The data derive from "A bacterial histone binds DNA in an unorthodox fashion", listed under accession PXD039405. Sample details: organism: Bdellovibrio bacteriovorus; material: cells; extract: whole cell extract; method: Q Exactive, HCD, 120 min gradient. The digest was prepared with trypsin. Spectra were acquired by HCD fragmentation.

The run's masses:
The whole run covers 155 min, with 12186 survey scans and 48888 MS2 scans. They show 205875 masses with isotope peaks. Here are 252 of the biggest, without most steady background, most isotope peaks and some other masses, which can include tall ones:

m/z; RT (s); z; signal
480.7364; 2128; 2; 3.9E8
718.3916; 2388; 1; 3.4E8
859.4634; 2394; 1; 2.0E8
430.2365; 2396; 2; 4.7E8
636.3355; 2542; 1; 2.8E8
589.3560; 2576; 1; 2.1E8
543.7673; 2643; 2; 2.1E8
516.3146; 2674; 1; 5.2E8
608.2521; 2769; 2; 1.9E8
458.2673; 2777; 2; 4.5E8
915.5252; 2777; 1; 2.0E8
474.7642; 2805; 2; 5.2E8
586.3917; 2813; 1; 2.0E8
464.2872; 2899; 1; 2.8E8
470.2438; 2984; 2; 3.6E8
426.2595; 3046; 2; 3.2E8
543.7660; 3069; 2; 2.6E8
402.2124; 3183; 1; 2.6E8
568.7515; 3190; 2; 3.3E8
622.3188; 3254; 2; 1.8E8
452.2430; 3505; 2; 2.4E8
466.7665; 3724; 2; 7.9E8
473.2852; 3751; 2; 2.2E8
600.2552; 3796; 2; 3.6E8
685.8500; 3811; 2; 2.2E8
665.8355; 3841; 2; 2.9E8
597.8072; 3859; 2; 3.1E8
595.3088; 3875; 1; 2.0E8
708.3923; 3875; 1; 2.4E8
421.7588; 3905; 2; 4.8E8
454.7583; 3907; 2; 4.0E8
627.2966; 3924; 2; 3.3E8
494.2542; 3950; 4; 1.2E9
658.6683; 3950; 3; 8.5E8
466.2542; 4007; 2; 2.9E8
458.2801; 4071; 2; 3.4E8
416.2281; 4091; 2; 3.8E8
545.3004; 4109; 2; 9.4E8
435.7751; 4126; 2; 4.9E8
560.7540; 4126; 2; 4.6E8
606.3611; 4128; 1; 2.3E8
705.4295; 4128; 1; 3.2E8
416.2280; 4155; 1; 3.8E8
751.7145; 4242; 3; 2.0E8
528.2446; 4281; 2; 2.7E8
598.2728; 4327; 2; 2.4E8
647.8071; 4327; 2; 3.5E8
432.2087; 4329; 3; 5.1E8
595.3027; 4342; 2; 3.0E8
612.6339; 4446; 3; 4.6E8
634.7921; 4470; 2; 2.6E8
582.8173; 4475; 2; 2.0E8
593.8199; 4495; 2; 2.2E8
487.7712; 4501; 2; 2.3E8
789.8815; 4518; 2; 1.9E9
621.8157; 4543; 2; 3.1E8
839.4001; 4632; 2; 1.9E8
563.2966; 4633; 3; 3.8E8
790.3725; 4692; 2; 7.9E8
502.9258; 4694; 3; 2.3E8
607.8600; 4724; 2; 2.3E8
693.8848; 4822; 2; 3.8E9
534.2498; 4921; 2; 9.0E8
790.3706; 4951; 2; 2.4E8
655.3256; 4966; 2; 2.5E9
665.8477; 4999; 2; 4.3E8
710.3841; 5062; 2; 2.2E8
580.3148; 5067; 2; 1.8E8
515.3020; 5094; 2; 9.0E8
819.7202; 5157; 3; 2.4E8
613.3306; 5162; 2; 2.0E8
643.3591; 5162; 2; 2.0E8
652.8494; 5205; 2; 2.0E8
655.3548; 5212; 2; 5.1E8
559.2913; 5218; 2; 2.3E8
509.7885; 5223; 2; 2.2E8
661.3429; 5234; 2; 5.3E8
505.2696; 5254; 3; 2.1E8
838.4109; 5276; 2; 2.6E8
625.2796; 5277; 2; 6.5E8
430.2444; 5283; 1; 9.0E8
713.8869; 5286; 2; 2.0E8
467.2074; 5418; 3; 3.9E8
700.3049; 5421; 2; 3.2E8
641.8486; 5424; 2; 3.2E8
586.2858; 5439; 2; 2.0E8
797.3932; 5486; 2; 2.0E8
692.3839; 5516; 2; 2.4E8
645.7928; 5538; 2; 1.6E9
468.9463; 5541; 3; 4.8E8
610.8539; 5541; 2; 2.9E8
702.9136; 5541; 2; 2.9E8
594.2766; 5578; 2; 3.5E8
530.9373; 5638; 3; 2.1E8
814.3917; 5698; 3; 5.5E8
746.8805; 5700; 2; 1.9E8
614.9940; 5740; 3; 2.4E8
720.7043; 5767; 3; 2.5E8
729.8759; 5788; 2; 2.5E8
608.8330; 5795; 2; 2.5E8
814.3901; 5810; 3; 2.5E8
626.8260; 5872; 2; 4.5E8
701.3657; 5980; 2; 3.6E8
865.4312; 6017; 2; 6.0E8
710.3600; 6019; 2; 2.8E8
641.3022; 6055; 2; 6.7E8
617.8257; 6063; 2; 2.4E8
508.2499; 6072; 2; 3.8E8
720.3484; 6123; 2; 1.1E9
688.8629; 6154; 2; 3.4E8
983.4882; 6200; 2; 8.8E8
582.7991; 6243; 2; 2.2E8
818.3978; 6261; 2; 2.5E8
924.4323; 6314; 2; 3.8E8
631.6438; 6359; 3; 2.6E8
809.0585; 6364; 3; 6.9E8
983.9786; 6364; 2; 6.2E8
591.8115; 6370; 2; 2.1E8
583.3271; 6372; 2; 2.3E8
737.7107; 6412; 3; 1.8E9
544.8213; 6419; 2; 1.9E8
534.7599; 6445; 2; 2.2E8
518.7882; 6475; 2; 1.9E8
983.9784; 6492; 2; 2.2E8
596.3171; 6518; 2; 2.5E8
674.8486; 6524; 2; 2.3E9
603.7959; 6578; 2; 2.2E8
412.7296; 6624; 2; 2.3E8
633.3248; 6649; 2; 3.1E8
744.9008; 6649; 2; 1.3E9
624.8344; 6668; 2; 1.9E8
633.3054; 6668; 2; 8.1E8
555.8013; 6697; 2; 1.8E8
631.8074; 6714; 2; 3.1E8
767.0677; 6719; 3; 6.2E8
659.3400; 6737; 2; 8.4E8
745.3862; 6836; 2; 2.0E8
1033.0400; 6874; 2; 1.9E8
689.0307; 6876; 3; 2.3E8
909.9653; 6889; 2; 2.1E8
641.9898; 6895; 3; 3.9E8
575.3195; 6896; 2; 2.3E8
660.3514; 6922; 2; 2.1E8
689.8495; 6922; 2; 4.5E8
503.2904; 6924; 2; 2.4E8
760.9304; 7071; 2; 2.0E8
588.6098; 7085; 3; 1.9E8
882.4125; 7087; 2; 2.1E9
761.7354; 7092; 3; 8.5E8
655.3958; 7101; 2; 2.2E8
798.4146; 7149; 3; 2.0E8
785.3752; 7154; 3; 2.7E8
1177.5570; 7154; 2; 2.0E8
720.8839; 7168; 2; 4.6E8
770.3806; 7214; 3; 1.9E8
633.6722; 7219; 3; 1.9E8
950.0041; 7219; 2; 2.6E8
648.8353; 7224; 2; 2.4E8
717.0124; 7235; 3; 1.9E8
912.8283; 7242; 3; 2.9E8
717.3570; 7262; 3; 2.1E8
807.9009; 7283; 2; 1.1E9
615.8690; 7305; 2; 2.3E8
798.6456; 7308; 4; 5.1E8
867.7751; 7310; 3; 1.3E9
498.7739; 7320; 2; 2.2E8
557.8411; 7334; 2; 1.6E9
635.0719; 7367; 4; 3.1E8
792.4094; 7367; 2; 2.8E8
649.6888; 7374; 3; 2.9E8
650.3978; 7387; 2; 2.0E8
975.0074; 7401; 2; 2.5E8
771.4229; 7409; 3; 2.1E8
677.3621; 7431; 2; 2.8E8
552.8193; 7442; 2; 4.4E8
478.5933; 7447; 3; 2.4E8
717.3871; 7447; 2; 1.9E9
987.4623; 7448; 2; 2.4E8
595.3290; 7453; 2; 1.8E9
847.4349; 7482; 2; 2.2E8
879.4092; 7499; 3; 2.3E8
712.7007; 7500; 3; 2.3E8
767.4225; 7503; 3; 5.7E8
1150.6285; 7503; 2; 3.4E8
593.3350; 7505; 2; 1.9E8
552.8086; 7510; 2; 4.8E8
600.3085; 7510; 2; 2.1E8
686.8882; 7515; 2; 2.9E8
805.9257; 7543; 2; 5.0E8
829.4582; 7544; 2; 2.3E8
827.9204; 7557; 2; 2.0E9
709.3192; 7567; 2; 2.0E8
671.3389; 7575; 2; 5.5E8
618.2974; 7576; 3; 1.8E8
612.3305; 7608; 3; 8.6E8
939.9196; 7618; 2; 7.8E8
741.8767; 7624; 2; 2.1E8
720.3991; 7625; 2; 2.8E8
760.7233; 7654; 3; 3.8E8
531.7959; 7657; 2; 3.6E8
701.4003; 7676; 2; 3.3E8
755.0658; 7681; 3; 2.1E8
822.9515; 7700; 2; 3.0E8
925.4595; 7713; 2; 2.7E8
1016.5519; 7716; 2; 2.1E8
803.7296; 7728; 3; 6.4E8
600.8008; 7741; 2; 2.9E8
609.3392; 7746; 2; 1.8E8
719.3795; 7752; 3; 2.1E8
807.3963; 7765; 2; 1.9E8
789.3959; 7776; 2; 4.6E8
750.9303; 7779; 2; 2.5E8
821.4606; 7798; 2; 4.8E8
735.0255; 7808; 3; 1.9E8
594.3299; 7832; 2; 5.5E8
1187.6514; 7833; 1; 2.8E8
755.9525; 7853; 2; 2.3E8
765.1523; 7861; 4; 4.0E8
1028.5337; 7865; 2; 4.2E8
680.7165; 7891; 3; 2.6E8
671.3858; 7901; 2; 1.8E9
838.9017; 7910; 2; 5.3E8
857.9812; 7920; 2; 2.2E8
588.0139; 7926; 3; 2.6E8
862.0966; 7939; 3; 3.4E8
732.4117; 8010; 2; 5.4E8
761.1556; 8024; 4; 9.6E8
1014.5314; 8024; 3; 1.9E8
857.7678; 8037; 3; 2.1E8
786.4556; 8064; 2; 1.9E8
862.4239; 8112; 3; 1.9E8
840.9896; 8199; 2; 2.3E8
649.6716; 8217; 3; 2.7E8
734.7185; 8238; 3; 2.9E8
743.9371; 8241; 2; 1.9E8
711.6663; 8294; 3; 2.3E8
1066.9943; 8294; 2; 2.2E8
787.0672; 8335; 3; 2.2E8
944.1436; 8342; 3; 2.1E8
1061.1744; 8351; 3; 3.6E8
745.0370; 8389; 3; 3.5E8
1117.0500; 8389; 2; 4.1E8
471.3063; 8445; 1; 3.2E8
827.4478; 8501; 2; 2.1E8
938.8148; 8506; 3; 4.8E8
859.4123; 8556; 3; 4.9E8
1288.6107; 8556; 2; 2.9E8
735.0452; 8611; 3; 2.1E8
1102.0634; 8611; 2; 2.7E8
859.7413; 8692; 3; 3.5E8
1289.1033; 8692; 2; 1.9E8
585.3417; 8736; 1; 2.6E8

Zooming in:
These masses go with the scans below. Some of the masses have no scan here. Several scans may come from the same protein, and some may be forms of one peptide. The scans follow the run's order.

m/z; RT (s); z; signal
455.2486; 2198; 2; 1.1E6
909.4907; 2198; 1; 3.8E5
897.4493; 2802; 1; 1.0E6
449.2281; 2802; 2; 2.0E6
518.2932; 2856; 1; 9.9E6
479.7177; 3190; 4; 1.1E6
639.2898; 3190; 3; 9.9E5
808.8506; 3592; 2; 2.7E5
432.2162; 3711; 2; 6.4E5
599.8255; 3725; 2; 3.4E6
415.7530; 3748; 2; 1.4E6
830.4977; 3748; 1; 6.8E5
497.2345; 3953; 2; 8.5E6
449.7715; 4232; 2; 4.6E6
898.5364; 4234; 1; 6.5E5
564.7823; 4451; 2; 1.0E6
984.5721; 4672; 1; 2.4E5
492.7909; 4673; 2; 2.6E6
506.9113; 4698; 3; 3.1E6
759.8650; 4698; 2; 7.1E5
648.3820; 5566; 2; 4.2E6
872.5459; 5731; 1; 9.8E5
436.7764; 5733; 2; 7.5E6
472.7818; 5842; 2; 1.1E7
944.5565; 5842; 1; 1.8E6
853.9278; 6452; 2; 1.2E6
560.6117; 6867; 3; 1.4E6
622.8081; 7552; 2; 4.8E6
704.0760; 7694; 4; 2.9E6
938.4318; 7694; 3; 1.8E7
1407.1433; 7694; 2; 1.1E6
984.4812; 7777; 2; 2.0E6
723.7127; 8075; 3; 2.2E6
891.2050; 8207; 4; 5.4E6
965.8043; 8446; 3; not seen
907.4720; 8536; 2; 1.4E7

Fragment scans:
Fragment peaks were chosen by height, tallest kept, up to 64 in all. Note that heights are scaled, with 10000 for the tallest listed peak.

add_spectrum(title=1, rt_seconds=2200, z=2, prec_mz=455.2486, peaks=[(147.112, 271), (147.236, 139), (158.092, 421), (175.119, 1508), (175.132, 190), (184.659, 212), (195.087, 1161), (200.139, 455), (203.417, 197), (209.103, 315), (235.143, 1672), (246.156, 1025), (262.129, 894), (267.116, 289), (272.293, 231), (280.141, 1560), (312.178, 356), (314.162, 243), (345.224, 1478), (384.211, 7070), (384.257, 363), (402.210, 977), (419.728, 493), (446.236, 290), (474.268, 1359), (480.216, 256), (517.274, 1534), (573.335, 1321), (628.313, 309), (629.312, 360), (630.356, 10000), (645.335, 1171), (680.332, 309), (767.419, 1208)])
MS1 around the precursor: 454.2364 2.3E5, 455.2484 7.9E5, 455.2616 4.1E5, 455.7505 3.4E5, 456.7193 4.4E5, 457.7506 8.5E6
Candidates, best first:
1) AAHGVEGIR, 98%
Protein: Soluble lytic murein transglycosylase (Bd2711, Q6MJQ8)
Identified fragments:
158.092	y1-NH3+
175.119	y1+
195.087	int. HG
209.103	int. AH
262.129	b3-H2O+
280.141	b3+
345.224	y3+
384.211	y7++
419.728	y8++
474.268	y4+
573.335	y5+
630.356	y6+
767.419	y7+

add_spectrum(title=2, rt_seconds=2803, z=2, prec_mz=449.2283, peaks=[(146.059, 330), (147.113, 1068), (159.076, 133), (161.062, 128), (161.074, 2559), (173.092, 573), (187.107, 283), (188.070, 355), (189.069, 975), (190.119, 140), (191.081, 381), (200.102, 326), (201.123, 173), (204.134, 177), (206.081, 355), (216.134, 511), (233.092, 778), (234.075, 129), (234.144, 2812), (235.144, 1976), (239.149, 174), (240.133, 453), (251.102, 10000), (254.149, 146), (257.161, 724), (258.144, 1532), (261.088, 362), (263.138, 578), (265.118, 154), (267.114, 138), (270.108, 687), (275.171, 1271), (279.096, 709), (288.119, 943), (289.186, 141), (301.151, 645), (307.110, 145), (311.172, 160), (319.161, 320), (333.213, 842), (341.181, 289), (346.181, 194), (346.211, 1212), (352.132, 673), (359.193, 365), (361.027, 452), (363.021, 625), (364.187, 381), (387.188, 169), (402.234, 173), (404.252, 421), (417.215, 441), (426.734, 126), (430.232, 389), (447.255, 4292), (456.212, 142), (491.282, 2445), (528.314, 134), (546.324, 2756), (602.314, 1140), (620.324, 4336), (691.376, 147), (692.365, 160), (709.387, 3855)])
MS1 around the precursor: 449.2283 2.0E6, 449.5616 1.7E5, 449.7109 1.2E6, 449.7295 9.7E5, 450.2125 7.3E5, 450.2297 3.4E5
Candidates, best first:
1) GMYVTAQK, 99%
Protein: Glutamate/gamma-aminobutyrate antiporter (gadC, P58229, Escherichia coli)
Identified fragments:
147.113	y1+
161.074	a2+
189.069	b2+
257.161	y2-H2O+
258.144	y2-NH3+
275.171	y2+
301.151	int. TAQ
346.211	y3+
352.132	b3+
364.187	int. YVT
430.232	y4-NH3+
447.255	y4+
528.314	y5-H2O+
546.324	y5+
691.376	y6-H2O+
692.365	y6-NH3+
709.387	y6+
Probable second peptide in the scan: DYESAVSK (2+), giving y2+ 234.144, b2+ 279.096, y3+ 333.213, y4+ 404.252, y5+ 491.282, y6+ 620.324

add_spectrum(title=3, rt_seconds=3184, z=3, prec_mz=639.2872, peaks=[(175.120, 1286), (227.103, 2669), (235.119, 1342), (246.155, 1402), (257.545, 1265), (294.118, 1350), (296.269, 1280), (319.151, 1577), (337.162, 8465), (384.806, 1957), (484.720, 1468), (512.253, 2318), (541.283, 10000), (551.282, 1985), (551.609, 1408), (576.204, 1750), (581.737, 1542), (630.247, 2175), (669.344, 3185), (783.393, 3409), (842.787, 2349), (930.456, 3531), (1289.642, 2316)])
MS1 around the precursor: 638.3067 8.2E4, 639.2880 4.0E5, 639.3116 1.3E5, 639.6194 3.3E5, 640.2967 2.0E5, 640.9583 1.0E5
Candidates, best first:
1) AQHPEFEM(+15.99)FNQGTHAR, 90%
Protein: nitrite reductase (cytochrome; ammonia-forming) (nrfA, Q6MJF3)
Identified fragments:
175.120	y1+
227.103	int. PE
235.119	int. HP
246.155	y2+
319.151	b3-H2O+
337.162	b3+
541.283	y5+
669.344	y6+
783.393	y7+
930.456	y8+

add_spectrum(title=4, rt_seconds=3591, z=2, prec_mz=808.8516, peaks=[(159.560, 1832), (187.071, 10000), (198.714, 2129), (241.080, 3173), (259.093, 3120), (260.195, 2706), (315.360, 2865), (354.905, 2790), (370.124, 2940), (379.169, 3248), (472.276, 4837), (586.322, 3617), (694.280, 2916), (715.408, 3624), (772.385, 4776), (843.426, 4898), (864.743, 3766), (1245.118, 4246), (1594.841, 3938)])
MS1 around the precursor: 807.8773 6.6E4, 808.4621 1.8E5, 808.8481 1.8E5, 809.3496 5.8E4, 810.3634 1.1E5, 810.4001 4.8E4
Candidates, best first:
1) GEEEEAEAADNPDLK, 90%
Protein: Soluble lytic murein transglycosylase (Bd2711, Q6MJQ8)
Identified fragments:
187.071	b2+
241.080	int. EE-H2O
259.093	int. EE
260.195	y2+
472.276	y4+
586.322	y5+
772.385	y7+
843.426	y8+

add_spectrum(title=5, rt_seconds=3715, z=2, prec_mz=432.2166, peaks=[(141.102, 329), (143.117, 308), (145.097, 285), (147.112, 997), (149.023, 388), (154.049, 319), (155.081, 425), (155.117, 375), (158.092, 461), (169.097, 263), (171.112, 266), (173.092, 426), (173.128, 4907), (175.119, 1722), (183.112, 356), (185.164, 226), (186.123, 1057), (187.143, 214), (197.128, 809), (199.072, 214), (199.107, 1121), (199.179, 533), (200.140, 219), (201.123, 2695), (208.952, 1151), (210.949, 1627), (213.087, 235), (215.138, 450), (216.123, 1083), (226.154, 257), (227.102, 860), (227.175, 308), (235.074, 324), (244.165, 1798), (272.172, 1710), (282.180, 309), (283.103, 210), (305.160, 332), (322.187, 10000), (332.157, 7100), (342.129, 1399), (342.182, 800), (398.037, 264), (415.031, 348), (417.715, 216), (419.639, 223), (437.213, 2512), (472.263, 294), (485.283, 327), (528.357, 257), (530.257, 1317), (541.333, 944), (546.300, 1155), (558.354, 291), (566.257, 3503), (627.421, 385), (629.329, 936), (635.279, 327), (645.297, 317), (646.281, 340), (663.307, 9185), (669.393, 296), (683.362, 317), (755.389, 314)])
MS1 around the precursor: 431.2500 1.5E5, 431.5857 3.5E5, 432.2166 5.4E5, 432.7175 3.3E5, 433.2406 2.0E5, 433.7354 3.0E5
Candidates, best first:
1) VTPEDFR, 99%
Protein: Soluble lytic murein transglycosylase (Bd2711, Q6MJQ8)
Identified fragments:
158.092	y1-NH3+
171.112	int. TP-CO
173.128	a2+
175.119	y1+
183.112	b2-H2O+
199.107	int. TP
201.123	b2+
227.102	int. PE
305.160	y2-NH3+
322.187	y2+
332.157	y5++
342.129	int. PED
437.213	y3+
566.257	y4+
645.297	y5-H2O+
646.281	y5-NH3+
663.307	y5+

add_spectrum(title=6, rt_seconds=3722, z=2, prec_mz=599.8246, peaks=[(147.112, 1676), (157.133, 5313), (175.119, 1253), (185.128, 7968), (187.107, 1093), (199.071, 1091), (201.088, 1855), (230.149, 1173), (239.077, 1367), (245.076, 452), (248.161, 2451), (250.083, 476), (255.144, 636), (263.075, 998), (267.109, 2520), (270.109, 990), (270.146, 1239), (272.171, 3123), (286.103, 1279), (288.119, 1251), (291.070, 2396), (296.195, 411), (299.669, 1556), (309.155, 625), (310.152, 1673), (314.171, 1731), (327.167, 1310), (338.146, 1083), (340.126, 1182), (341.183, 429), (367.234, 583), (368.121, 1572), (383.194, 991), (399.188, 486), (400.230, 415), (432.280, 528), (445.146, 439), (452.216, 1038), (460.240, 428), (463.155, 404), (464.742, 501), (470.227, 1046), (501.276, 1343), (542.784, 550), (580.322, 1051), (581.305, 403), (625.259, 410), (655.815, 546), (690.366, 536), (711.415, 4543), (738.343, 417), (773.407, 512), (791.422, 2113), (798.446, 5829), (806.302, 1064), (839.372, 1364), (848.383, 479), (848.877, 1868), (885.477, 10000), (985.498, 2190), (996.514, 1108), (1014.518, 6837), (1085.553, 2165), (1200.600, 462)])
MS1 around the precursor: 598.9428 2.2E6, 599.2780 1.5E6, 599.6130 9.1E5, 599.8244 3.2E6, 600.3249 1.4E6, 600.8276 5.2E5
Candidates, best first:
1) LAESSLPTQPR, 99%
Protein: Soluble lytic murein transglycosylase (Bd2711, Q6MJQ8)
Identified fragments:
157.133	a2+
175.119	y1+
185.128	b2+
201.088	int. AE
255.144	y2-NH3+
270.109	int. AES-H2O
272.171	y2+
288.119	int. AES
299.669	y5++
309.155	int. PTQ-H2O
314.171	b3+
327.167	int. PTQ
383.194	b4-H2O+
400.230	y3+
470.227	b5-H2O+
501.276	y4+
580.322	y5-H2O+
581.305	y5-NH3+
711.415	y6+
798.446	y7+
885.477	y8+
996.514	y9-H2O+
1014.518	y9+
1085.553	y10+

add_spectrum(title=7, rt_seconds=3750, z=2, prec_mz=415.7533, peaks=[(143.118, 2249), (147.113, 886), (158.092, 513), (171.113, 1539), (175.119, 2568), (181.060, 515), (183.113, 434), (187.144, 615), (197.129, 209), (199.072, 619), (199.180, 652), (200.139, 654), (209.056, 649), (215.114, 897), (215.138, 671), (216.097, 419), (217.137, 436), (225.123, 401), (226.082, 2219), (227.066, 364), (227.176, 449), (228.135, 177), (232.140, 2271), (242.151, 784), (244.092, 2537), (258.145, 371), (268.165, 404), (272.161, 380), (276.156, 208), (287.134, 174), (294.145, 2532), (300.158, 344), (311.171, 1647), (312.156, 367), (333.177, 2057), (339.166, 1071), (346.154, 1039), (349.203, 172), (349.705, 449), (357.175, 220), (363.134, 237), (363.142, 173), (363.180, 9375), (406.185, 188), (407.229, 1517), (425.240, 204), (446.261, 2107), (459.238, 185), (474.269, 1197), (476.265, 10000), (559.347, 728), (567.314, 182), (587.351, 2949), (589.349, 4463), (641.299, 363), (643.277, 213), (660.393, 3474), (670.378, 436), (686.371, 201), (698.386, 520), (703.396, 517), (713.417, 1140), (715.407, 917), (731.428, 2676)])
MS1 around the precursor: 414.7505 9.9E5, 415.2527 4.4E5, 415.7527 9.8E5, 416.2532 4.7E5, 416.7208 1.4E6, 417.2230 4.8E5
Candidates, best first:
1) VATLLGEK, 99%
Protein: Soluble lytic murein transglycosylase (Bd2711, Q6MJQ8)
Identified fragments:
143.118	a2+
147.113	y1+
171.113	b2+
258.145	y2-H2O+
272.161	b3+
276.156	y2+
300.158	int. LGE
333.177	y3+
446.261	y4+
559.347	y5+
660.393	y6+
713.417	y7-H2O+
731.428	y7+

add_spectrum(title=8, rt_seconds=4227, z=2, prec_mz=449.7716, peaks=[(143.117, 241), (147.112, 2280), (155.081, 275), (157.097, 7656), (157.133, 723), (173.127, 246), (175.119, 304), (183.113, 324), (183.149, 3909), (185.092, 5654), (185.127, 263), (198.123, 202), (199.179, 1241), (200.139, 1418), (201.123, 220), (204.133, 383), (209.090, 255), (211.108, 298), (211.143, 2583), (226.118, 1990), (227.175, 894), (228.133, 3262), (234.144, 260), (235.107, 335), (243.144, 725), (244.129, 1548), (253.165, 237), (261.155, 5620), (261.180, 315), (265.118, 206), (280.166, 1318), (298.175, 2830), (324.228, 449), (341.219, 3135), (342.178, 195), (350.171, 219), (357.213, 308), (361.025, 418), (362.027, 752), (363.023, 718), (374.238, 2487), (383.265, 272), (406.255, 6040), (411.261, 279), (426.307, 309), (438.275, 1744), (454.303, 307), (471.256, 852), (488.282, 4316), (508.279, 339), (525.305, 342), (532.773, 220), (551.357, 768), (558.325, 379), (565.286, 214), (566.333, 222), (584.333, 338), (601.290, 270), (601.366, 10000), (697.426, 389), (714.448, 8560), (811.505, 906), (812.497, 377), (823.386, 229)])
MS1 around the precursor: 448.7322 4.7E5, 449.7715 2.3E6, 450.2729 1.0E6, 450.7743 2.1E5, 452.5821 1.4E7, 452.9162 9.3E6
Candidates, best first:
1) SPLLNINK, 99%
Protein: nitrite reductase (cytochrome; ammonia-forming) (nrfA, Q6MJF3)
Identified fragments:
147.112	y1+
157.097	a2+
183.149	int. PL-CO
185.092	b2+
199.179	int. LL-CO
200.139	int. LN-CO
211.143	int. PL
227.175	int. LL
228.133	int. LN
243.144	y2-H2O+
244.129	y2-NH3+
261.155	y2+
280.166	b3-H2O+
298.175	b3+
324.228	int. PLL
341.219	int. LLN
342.178	int. NIN
357.213	y3-NH3+
374.238	y3+
383.265	a4+
406.255	y7++
411.261	b4+
454.303	int. LLNI
471.256	y4-NH3+
488.282	y4+
508.279	b5-NH3+
525.305	b5+
551.357	int. PLLNI
584.333	y5-NH3+
601.366	y5+
697.426	y6-NH3+
714.448	y6+
811.505	y7+

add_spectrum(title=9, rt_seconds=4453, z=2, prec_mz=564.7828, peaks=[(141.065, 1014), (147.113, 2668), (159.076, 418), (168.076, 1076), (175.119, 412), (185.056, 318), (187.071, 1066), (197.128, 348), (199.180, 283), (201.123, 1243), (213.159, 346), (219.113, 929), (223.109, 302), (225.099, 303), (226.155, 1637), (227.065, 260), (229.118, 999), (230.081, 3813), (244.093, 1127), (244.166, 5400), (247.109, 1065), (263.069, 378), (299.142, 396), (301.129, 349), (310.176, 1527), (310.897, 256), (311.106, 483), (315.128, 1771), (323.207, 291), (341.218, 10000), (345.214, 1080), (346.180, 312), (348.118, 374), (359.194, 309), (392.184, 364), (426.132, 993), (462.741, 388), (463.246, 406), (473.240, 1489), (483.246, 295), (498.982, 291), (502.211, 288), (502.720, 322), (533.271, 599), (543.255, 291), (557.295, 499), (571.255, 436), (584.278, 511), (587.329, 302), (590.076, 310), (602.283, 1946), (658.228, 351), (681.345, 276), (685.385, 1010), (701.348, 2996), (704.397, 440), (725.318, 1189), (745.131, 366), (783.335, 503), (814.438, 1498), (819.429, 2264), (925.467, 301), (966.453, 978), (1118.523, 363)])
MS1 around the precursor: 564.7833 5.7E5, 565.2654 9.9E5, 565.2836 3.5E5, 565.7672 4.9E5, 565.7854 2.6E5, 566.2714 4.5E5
Candidates, best first:
1) ADQIVEYYK, 99%
Protein: nitrite reductase (cytochrome; ammonia-forming) (nrfA, Q6MJF3)
Identified fragments:
147.113	y1+
159.076	a2+
187.071	b2+
310.176	y2+
315.128	b3+
392.184	int. VEY
462.741	y7-H2O++
463.246	y7-H2O++ iso1
473.240	y3+
584.278	y4-H2O+
602.283	y4+
701.348	y5+
814.438	y6+
925.467	y7-NH3+
Probable second peptide in the scan: YM(+15.99)DYSLPPK (2+), giving y2+ 244.166, b2+ 311.106, y3+ 341.218, b3+ 426.132, y6+ 704.397, y7+ 819.429

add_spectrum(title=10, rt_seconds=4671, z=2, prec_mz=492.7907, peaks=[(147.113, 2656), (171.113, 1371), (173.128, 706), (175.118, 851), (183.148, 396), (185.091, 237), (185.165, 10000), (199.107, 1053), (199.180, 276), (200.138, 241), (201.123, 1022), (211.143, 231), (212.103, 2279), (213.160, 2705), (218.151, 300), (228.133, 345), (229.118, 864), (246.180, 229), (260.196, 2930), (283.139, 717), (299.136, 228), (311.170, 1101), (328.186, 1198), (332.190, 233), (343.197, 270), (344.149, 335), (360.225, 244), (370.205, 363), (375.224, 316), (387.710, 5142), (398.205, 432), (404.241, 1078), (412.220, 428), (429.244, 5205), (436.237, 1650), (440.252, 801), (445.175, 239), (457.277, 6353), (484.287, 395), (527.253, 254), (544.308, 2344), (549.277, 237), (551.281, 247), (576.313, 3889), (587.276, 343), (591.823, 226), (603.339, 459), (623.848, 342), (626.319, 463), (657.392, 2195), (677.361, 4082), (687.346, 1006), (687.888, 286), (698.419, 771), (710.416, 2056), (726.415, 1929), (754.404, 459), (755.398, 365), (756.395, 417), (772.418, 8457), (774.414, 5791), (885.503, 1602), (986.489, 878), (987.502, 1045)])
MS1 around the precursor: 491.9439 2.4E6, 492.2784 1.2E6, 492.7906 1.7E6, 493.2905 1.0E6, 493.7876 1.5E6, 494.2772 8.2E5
Candidates, best first:
1) VLDLSPNVK, 99%
Protein: Soluble lytic murein transglycosylase (Bd2711, Q6MJQ8)
Identified fragments:
147.113	y1+
173.128	int. LS-CO
185.091	int. SP
185.165	a2+
201.123	int. LS
212.103	int. PN
213.160	b2+
229.118	int. LD
246.180	y2+
299.136	int. SPN
311.170	int. PNV
328.186	b3+
343.197	y3-NH3+
360.225	y3+
398.205	int. SPNV
412.220	int. LSPN
440.252	y4-NH3+
457.277	y4+
544.308	y5+
657.392	y6+
754.404	y7-H2O+
755.398	y7-NH3+
772.418	y7+
885.503	y8+
Probable second peptide in the scan: LVPTFPNAK (2+), giving y2+ 218.151, y3+ 332.190, y4+ 429.244, y5+ 576.313, y6+ 677.361, y7+ 774.414

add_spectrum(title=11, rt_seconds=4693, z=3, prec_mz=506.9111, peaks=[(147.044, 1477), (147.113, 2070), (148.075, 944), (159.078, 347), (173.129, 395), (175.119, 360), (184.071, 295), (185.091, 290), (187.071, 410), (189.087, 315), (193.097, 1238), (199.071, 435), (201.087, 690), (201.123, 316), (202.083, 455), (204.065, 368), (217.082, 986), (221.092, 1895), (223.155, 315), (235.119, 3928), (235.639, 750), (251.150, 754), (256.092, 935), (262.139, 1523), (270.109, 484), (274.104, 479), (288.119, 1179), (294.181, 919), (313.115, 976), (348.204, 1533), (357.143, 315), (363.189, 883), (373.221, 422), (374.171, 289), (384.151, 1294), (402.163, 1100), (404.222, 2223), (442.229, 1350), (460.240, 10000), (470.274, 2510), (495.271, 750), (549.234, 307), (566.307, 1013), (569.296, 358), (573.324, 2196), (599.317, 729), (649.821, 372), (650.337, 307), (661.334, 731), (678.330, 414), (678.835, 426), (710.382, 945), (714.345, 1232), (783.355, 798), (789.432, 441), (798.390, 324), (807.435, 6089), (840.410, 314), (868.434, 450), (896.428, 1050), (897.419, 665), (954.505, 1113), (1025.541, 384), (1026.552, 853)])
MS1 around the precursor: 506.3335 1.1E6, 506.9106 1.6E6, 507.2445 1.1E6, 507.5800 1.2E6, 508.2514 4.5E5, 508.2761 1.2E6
Candidates, best first:
1) YGGSEAFPHIPTDK, 99%
Protein: nitrite reductase (cytochrome; ammonia-forming) (nrfA, Q6MJF3)
Identified fragments:
147.113	y1+
184.071	int. GGS-H2O
189.087	int. SE-CO
193.097	a2+
199.071	int. SE-H2O
201.087	int. EA
202.083	int. GGS
217.082	int. SE
221.092	b2+
223.155	int. HI-CO
235.119	int. PH
251.150	int. HI
256.092	int. GSE-H2O
262.139	y2+
270.109	int. SEA-H2O
274.104	int. GSE
288.119	int. SEA
348.204	int. PHI
363.189	y3+
404.222	y7++
442.229	y4-H2O+
460.240	y4+
495.271	int. FPHI
573.324	y5+
649.821	y12++
661.334	int. PHIPTD
678.330	y13++
678.835	y13++ iso1
710.382	y6+
789.432	y7-H2O+
807.435	y7+
954.505	y8+
1025.541	y9+

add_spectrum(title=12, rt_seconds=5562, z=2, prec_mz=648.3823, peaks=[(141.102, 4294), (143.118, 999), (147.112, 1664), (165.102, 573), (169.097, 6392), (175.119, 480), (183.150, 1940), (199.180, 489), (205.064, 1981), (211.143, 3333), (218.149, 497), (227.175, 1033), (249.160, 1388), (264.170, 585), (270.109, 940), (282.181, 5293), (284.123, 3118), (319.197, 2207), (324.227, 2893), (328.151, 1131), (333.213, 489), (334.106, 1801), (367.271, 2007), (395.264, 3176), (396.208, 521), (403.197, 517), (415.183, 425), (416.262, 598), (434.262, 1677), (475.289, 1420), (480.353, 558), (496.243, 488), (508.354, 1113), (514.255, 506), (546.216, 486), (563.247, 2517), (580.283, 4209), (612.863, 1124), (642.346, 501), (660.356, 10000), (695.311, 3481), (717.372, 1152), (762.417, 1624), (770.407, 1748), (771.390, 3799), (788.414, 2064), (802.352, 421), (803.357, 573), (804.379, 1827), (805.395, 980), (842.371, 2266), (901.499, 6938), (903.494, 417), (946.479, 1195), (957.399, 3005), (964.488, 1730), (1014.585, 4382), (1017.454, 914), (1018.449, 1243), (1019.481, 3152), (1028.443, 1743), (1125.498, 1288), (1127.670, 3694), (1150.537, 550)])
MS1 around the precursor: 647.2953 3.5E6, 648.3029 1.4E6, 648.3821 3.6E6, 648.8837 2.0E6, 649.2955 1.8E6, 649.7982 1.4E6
Candidates, best first:
1) APLLLQPETSVK, 99%
Protein: Soluble lytic murein transglycosylase (Bd2711, Q6MJQ8)
Identified fragments:
141.102	a2+
147.112	y1+
169.097	b2+
183.150	int. PL-CO
199.180	int. LL-CO
211.143	int. PL
227.175	int. LL
264.170	b3-H2O+
282.181	b3+
324.227	int. PLL
328.151	int. PET
333.213	y3+
367.271	a4+
395.264	b4+
415.183	int. PETS
434.262	y4+
480.353	a5+
508.354	b5+
612.863	y11++
642.346	y6-H2O+
660.356	y6+
770.407	y7-H2O+
771.390	y7-NH3+
788.414	y7+
901.499	y8+
1014.585	y9+
1127.670	y10+

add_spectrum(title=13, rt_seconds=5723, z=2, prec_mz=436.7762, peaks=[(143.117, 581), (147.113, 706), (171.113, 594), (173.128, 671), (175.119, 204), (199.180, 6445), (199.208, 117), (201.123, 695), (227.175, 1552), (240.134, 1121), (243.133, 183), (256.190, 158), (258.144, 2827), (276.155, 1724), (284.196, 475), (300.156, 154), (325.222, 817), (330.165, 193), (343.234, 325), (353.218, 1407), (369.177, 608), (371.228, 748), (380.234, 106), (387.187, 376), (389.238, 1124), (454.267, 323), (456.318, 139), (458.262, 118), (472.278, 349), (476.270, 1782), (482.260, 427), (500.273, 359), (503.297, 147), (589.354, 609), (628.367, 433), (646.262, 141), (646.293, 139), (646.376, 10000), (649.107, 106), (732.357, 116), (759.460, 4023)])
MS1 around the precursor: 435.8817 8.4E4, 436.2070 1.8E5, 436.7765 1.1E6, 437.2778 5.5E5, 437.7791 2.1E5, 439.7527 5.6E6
Candidates, best first:
1) ILGLSIEK, 99%
Protein: nitrite reductase (cytochrome; ammonia-forming) (nrfA, Q6MJF3)
Identified fragments:
143.117	int. LG-CO
147.113	y1+
171.113	int. LG
173.128	int. LS-CO
199.180	a2+
201.123	int. LS
227.175	b2+
243.133	int. IE
258.144	y2-H2O+
276.155	y2+
284.196	b3+
330.165	int. SIE
371.228	y3-H2O+
380.234	y7++
389.238	y3+
458.262	y4-H2O+
476.270	y4+
589.354	y5+
628.367	y6-H2O+
646.376	y6+
759.460	y7+

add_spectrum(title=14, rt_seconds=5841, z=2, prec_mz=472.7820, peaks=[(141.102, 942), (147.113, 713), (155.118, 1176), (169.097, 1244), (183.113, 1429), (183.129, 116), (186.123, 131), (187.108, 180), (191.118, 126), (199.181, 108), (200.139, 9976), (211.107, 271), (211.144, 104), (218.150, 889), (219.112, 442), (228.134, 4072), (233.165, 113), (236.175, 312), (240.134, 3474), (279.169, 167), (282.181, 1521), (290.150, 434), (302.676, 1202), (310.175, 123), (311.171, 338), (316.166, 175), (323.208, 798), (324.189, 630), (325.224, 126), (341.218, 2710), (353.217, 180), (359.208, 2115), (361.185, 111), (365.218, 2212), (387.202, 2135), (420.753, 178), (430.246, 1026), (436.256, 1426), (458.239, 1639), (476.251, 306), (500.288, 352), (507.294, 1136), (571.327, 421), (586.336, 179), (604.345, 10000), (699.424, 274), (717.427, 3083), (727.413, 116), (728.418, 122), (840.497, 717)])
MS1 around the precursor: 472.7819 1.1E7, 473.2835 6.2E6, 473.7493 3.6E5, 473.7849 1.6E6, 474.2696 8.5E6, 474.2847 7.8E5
Candidates, best first:
1) NLLPAAFAK, 99%
Protein: Glutamate/gamma-aminobutyrate antiporter (gadC, P58229, Escherichia coli)
Identified fragments:
141.102	int. PA-CO
147.113	y1+
169.097	int. PA
191.118	int. AF-CO
200.139	a2+
211.107	b2-NH3+
211.144	int. LP
218.150	y2+
219.112	int. AF
228.134	b2+
240.134	int. PAA
282.181	int. LPA
290.150	int. AAF
302.676	y6++
323.208	b3-H2O+
324.189	b3-NH3+
341.218	b3+
353.217	int. LPAA
361.185	int. AAFA
365.218	y3+
387.202	int. PAAF
436.256	y4+
458.239	int. PAAFA
507.294	y5+
604.345	y6+
717.427	y7+
727.413	b7+

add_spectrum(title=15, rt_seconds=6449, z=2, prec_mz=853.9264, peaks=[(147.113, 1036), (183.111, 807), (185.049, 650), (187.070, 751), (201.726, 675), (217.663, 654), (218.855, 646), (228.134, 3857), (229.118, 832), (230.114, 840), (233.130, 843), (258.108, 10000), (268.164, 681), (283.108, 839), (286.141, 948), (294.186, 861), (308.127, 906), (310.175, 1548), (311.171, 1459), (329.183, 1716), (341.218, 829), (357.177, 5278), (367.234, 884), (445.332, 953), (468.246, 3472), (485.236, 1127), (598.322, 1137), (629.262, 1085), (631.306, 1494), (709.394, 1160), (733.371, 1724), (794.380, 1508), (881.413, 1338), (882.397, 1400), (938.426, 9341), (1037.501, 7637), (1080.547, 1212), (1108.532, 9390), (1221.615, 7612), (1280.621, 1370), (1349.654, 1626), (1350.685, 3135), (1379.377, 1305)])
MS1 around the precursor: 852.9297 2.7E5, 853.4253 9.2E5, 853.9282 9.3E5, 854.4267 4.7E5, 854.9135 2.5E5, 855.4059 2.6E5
Candidates, best first:
1) AGEVQLAVGSYYSAYK isolated at M+1, 99%
Protein: Soluble lytic murein transglycosylase (Bd2711, Q6MJQ8)
Identified fragments:
147.113	y1+
187.070	int. GE
228.134	int. VQ
229.118	int. EV
230.114	a3+
258.108	b3+
286.141	int. GEV
308.127	int. GSY
310.175	y2+
329.183	a4+
341.218	int. VQL
357.177	b4+
468.246	y4+
485.236	b5+
598.322	b6+
631.306	y5+
794.380	y6+
881.413	y7+
938.426	y8+
1037.501	y9+
1108.532	y10+
1221.615	y11+
1349.654	y12+

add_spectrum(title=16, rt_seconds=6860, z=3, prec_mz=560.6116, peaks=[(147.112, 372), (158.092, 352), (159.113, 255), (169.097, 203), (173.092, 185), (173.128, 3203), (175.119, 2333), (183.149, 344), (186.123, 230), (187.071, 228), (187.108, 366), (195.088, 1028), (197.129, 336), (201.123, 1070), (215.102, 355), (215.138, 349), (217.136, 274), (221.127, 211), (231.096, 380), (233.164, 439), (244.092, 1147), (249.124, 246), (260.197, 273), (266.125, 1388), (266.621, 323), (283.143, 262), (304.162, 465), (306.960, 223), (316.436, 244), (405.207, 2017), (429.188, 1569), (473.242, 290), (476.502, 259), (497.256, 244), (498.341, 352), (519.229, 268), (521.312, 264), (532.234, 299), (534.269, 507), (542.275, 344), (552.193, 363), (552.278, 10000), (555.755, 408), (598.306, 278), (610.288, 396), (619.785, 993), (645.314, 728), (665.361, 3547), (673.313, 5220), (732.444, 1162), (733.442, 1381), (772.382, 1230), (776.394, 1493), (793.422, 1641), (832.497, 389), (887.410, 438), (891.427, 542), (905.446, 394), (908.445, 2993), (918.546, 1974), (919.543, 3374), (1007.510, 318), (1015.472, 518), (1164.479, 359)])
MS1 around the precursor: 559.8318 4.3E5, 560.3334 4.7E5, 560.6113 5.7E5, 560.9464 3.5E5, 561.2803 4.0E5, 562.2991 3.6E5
Candidates, best first:
1) GHAYMLVDQIFTER, 99%
Protein: nitrite reductase (cytochrome; ammonia-forming) (nrfA, Q6MJF3)
Identified fragments:
158.092	y1-NH3+
175.119	y1+
187.108	int. VD-CO
195.088	b2+
215.102	int. VD
221.127	int. FT-CO
231.096	int. TE
244.092	int. DQ
249.124	int. FT
266.125	b3+
304.162	y2+
405.207	y3+
429.188	b4+
534.269	y4-H2O+
552.278	y4+
645.314	a6+
665.361	y5+
673.313	b6+
772.382	b7+
776.394	y6-NH3+
793.422	y6+
887.410	b8+
891.427	y7-NH3+
908.445	y7+
1007.510	y8+
1015.472	b9+

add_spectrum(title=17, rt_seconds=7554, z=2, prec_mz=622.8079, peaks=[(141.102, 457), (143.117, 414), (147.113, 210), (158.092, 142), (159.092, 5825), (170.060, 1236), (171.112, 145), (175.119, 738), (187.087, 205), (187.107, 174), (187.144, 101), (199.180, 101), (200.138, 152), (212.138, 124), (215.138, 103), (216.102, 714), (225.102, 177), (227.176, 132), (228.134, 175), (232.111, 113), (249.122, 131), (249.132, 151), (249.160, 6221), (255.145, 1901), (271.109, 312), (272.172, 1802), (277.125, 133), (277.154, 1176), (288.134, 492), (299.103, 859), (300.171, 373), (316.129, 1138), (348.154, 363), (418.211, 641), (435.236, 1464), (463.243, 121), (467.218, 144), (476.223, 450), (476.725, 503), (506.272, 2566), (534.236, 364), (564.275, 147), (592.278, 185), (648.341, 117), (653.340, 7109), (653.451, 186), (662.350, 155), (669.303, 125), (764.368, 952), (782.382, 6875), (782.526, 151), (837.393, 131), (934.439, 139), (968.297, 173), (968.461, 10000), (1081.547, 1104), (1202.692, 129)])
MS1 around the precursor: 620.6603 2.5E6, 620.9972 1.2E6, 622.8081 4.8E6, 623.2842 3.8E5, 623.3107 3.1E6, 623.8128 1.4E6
Candidates, best first:
1) YLWEFAYPR, 99%
Protein: Soluble lytic murein transglycosylase (Bd2711, Q6MJQ8)
Identified fragments:
158.092	y1-NH3+
159.092	imm. W
175.119	y1+
249.160	a2+
255.145	y2-NH3+
272.172	y2+
277.154	b2+
288.134	int. WE-CO
300.171	int. LW
316.129	int. WE
348.154	int. EFA
418.211	y3-NH3+
435.236	y3+
476.223	y7-NH3++
476.725	y7-NH3++ iso1
506.272	y4+
534.236	int. WEFA
592.278	b4+
653.340	y5+
764.368	y6-H2O+
782.382	y6+
968.461	y7+
1081.547	y8+

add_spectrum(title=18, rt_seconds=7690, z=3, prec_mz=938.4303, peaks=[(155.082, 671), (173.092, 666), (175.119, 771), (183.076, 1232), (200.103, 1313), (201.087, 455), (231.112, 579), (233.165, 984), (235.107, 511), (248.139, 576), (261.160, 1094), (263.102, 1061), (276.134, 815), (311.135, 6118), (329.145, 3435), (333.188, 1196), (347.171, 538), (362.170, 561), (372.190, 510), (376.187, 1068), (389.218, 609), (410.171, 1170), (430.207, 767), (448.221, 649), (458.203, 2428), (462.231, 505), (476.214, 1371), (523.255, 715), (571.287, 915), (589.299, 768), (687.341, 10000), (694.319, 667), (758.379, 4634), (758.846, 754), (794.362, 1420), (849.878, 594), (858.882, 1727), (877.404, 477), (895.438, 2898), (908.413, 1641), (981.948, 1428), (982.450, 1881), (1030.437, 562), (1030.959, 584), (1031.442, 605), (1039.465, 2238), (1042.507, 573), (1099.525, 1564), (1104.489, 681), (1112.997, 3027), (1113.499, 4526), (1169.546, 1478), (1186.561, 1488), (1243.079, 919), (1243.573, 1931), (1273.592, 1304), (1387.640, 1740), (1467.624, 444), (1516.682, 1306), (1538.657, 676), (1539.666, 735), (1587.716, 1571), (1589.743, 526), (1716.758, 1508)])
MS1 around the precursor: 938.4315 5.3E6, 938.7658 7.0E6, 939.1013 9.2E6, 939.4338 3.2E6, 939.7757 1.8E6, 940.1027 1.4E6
Candidates, best first:
1) EAQFLFDFVEAENSSGFHAPQESAR, 99%
Protein: nitrite reductase (cytochrome; ammonia-forming) (nrfA, Q6MJF3)
Identified fragments:
173.092	a2+
175.119	y1+
183.076	b2-H2O+
200.103	int. AQ
201.087	b2+
233.165	int. FL-CO
235.107	int. FD-CO
248.139	int. QF-CO
261.160	int. FL
263.102	int. FD
276.134	int. QF
311.135	b3-H2O+
329.145	b3+
333.188	y3+
347.171	int. AQF
362.170	int. DFV
376.187	int. LFD
389.218	int. QFL
410.171	int. FDF
448.221	y8++
458.203	b4-H2O+
462.231	y4+
476.214	b4+
523.255	int. FLFD
571.287	b5-H2O+
589.299	b5+
687.341	y6+
694.319	y13++
758.379	y7+
758.846	y14++
794.362	y15++
849.878	y16-H2O++
858.882	y16++
895.438	y8+
908.413	y17++
981.948	y18++
982.450	y18++ iso1
1030.959	y19-NH3++
1039.465	y19++
1042.507	y9+
1099.525	y10+
1104.489	y20-NH3++
1112.997	y20++
1113.499	y20++ iso1
1169.546	y21++
1186.561	y11+
1243.079	y22++
1243.573	y22++ iso1
1273.592	y12+
1387.640	y13+
1516.682	y14+
1587.716	y15+
1716.758	y16+

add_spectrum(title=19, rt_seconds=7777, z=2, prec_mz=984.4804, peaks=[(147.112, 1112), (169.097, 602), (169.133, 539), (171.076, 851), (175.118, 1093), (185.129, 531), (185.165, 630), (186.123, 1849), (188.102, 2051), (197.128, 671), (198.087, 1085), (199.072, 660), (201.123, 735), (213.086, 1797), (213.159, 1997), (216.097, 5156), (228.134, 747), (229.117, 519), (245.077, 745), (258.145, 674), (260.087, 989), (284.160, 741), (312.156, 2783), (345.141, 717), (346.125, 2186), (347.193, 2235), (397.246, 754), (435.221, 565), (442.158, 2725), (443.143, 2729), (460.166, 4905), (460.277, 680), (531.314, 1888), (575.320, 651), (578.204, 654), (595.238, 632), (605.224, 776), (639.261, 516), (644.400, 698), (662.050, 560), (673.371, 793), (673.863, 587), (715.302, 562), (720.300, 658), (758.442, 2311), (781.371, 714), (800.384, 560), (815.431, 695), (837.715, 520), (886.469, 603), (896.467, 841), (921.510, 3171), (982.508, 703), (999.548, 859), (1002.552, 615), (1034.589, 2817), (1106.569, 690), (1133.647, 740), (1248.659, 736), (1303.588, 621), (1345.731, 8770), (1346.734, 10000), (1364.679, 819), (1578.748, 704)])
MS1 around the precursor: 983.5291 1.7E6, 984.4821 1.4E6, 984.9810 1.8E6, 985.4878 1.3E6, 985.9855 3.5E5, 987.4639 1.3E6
Candidates, best first:
1) NTEDYPDVIYNLAIAEK, 99%
Protein: Soluble lytic murein transglycosylase (Bd2711, Q6MJQ8)
Identified fragments:
147.112	y1+
185.129	int. LA
185.165	int. VI-CO
188.102	a2+
198.087	b2-H2O+
199.072	b2-NH3+
213.086	int. PD
213.159	int. VI
216.097	b2+
228.134	int. NL
245.077	int. ED
258.145	y2-H2O+
312.156	int. PDV
345.141	b3+
346.125	int. TED
347.193	y3+
442.158	b4-H2O+
443.143	b4-NH3+
460.166	b4+
460.277	y4+
531.314	y5+
605.224	b5-H2O+
644.400	y6+
673.371	y12++
758.442	y7+
921.510	y8+
1034.589	y9+
1133.647	y10+
1345.731	y12+
1346.734	y12+ iso1

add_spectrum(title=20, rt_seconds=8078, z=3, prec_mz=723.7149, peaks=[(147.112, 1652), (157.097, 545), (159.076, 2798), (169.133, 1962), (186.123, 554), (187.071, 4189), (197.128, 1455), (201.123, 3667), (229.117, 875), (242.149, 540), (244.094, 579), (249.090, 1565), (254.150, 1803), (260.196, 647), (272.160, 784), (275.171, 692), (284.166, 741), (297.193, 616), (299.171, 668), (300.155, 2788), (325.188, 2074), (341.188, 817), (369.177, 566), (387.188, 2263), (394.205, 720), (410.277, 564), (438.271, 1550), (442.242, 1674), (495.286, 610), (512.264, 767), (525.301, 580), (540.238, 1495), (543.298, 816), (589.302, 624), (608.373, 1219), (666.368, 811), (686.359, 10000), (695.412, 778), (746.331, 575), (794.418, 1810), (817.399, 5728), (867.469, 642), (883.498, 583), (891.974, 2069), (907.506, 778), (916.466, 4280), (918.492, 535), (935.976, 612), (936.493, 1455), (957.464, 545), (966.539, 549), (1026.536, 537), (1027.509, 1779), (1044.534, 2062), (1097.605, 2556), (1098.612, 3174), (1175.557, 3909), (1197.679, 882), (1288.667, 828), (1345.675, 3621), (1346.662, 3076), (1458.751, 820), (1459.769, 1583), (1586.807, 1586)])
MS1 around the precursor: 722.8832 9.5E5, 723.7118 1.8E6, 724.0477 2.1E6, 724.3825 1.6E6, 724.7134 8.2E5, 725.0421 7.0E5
Candidates, best first:
1) DAISPVGALGLMQVMPFTGHK, 99%
Protein: Soluble lytic murein transglycosylase (Bd2711, Q6MJQ8)
Identified fragments:
147.112	y1+
157.097	int. VG
159.076	a2+
169.133	int. PV-CO
187.071	b2+
197.128	int. PV
201.123	int. IS
242.149	int. GAL
254.150	int. PVG
272.160	a3+
299.171	int. GALG
300.155	b3+
325.188	int. PVGA
341.188	y3+
369.177	b4-H2O+
387.188	b4+
438.271	int. PVGAL
442.242	y4+
589.302	y5+
686.359	y6+
817.399	y7+
891.974	y17++
916.466	y8+
1026.536	y9-H2O+
1027.509	y9-NH3+
1044.534	y9+
1175.557	y10+
1288.667	y11+
1345.675	y12+
1458.751	y13+
1586.807	y15+

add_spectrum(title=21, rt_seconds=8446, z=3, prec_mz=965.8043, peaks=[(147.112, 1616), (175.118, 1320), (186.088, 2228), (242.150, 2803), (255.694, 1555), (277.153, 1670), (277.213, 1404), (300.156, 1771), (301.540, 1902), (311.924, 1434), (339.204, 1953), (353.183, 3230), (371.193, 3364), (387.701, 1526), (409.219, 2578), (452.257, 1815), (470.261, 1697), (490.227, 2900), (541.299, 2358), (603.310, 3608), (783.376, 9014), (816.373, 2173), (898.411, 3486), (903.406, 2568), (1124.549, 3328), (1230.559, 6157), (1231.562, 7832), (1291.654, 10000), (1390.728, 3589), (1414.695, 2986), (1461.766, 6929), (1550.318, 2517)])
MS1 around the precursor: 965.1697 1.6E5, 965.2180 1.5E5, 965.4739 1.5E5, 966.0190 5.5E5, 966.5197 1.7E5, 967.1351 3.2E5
Candidates, best first:
1) YLGYTSMPVAEVGLALGFQDPNYFSR, 90%
Protein: Putative transcriptional regulator (pobR, Q6MJ67)
Identified fragments:
175.118	y1+
242.150	int. GLA
277.153	b2+
300.156	int. VAE
409.219	y3+
783.376	y6+
816.373	b7+
898.411	y7+
1230.559	y10+
1231.562	y10+ iso1
1414.695	y12+

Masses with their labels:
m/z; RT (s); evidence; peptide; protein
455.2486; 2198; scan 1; AAHGVEGIR; Soluble lytic murein transglycosylase (Q6MJQ8)
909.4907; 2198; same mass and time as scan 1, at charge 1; AAHGVEGIR; Soluble lytic murein transglycosylase (Q6MJQ8)
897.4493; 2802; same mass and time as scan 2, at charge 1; GMYVTAQK; gadC
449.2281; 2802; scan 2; GMYVTAQK; gadC
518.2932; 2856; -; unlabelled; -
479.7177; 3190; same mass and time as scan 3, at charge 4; AQHPEFEM(+15.99)FNQGTHAR; nrfA
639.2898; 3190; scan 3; AQHPEFEM(+15.99)FNQGTHAR; nrfA
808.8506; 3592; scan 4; GEEEEAEAADNPDLK; Soluble lytic murein transglycosylase (Q6MJQ8)
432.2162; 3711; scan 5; VTPEDFR; Soluble lytic murein transglycosylase (Q6MJQ8)
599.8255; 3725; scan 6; LAESSLPTQPR; Soluble lytic murein transglycosylase (Q6MJQ8)
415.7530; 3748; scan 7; VATLLGEK; Soluble lytic murein transglycosylase (Q6MJQ8)
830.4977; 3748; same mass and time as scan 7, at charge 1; VATLLGEK; Soluble lytic murein transglycosylase (Q6MJQ8)
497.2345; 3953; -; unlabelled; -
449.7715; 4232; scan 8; SPLLNINK; nrfA
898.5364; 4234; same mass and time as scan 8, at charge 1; SPLLNINK; nrfA
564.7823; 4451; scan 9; ADQIVEYYK; nrfA
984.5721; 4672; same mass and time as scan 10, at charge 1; VLDLSPNVK; Soluble lytic murein transglycosylase (Q6MJQ8)
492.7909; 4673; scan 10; VLDLSPNVK; Soluble lytic murein transglycosylase (Q6MJQ8)
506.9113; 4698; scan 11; YGGSEAFPHIPTDK; nrfA
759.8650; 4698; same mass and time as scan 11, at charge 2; YGGSEAFPHIPTDK; nrfA
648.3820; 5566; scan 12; APLLLQPETSVK; Soluble lytic murein transglycosylase (Q6MJQ8)
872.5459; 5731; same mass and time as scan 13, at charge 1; ILGLSIEK; nrfA
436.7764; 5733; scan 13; ILGLSIEK; nrfA
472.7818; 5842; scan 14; NLLPAAFAK; gadC
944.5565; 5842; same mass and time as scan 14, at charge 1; NLLPAAFAK; gadC
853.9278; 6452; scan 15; AGEVQLAVGSYYSAYK isolated at M+1; Soluble lytic murein transglycosylase (Q6MJQ8)
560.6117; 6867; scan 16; GHAYMLVDQIFTER; nrfA
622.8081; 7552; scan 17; YLWEFAYPR; Soluble lytic murein transglycosylase (Q6MJQ8)
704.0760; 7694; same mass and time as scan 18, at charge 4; EAQFLFDFVEAENSSGFHAPQESAR; nrfA
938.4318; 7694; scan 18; EAQFLFDFVEAENSSGFHAPQESAR; nrfA
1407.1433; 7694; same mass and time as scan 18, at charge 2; EAQFLFDFVEAENSSGFHAPQESAR; nrfA
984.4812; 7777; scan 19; NTEDYPDVIYNLAIAEK; Soluble lytic murein transglycosylase (Q6MJQ8)
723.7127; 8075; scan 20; DAISPVGALGLMQVMPFTGHK; Soluble lytic murein transglycosylase (Q6MJQ8)
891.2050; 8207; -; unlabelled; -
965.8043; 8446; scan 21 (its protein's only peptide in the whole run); YLGYTSMPVAEVGLALGFQDPNYFSR; pobR (rests on one peptide)
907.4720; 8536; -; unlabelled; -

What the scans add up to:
- Scans 1, 4, 5, 6, 7, 10, 12, 15, 17, 19 and 20: 11 peptides of Soluble lytic murein transglycosylase (Bd2711, Q6MJQ8). These scans cover residues 87-95, 130-146, 192-198, 277-292, 435-445, 487-501, 593-610, 643-671 and 675-686 of its 790 residues.
- Scans 2 and 14: 2 peptides of Glutamate/gamma-aminobutyrate antiporter (gadC, P58229, Escherichia coli). These scans cover residues 315-331 of its 511 residues.
- Scans 3, 8, 9, 11, 13, 16 and 18: 7 peptides of nitrite reductase (cytochrome; ammonia-forming) (nrfA, Q6MJF3). These scans cover residues 77-90, 125-138, 268-276, 295-310, 337-344 and 408-440 of its 459 residues.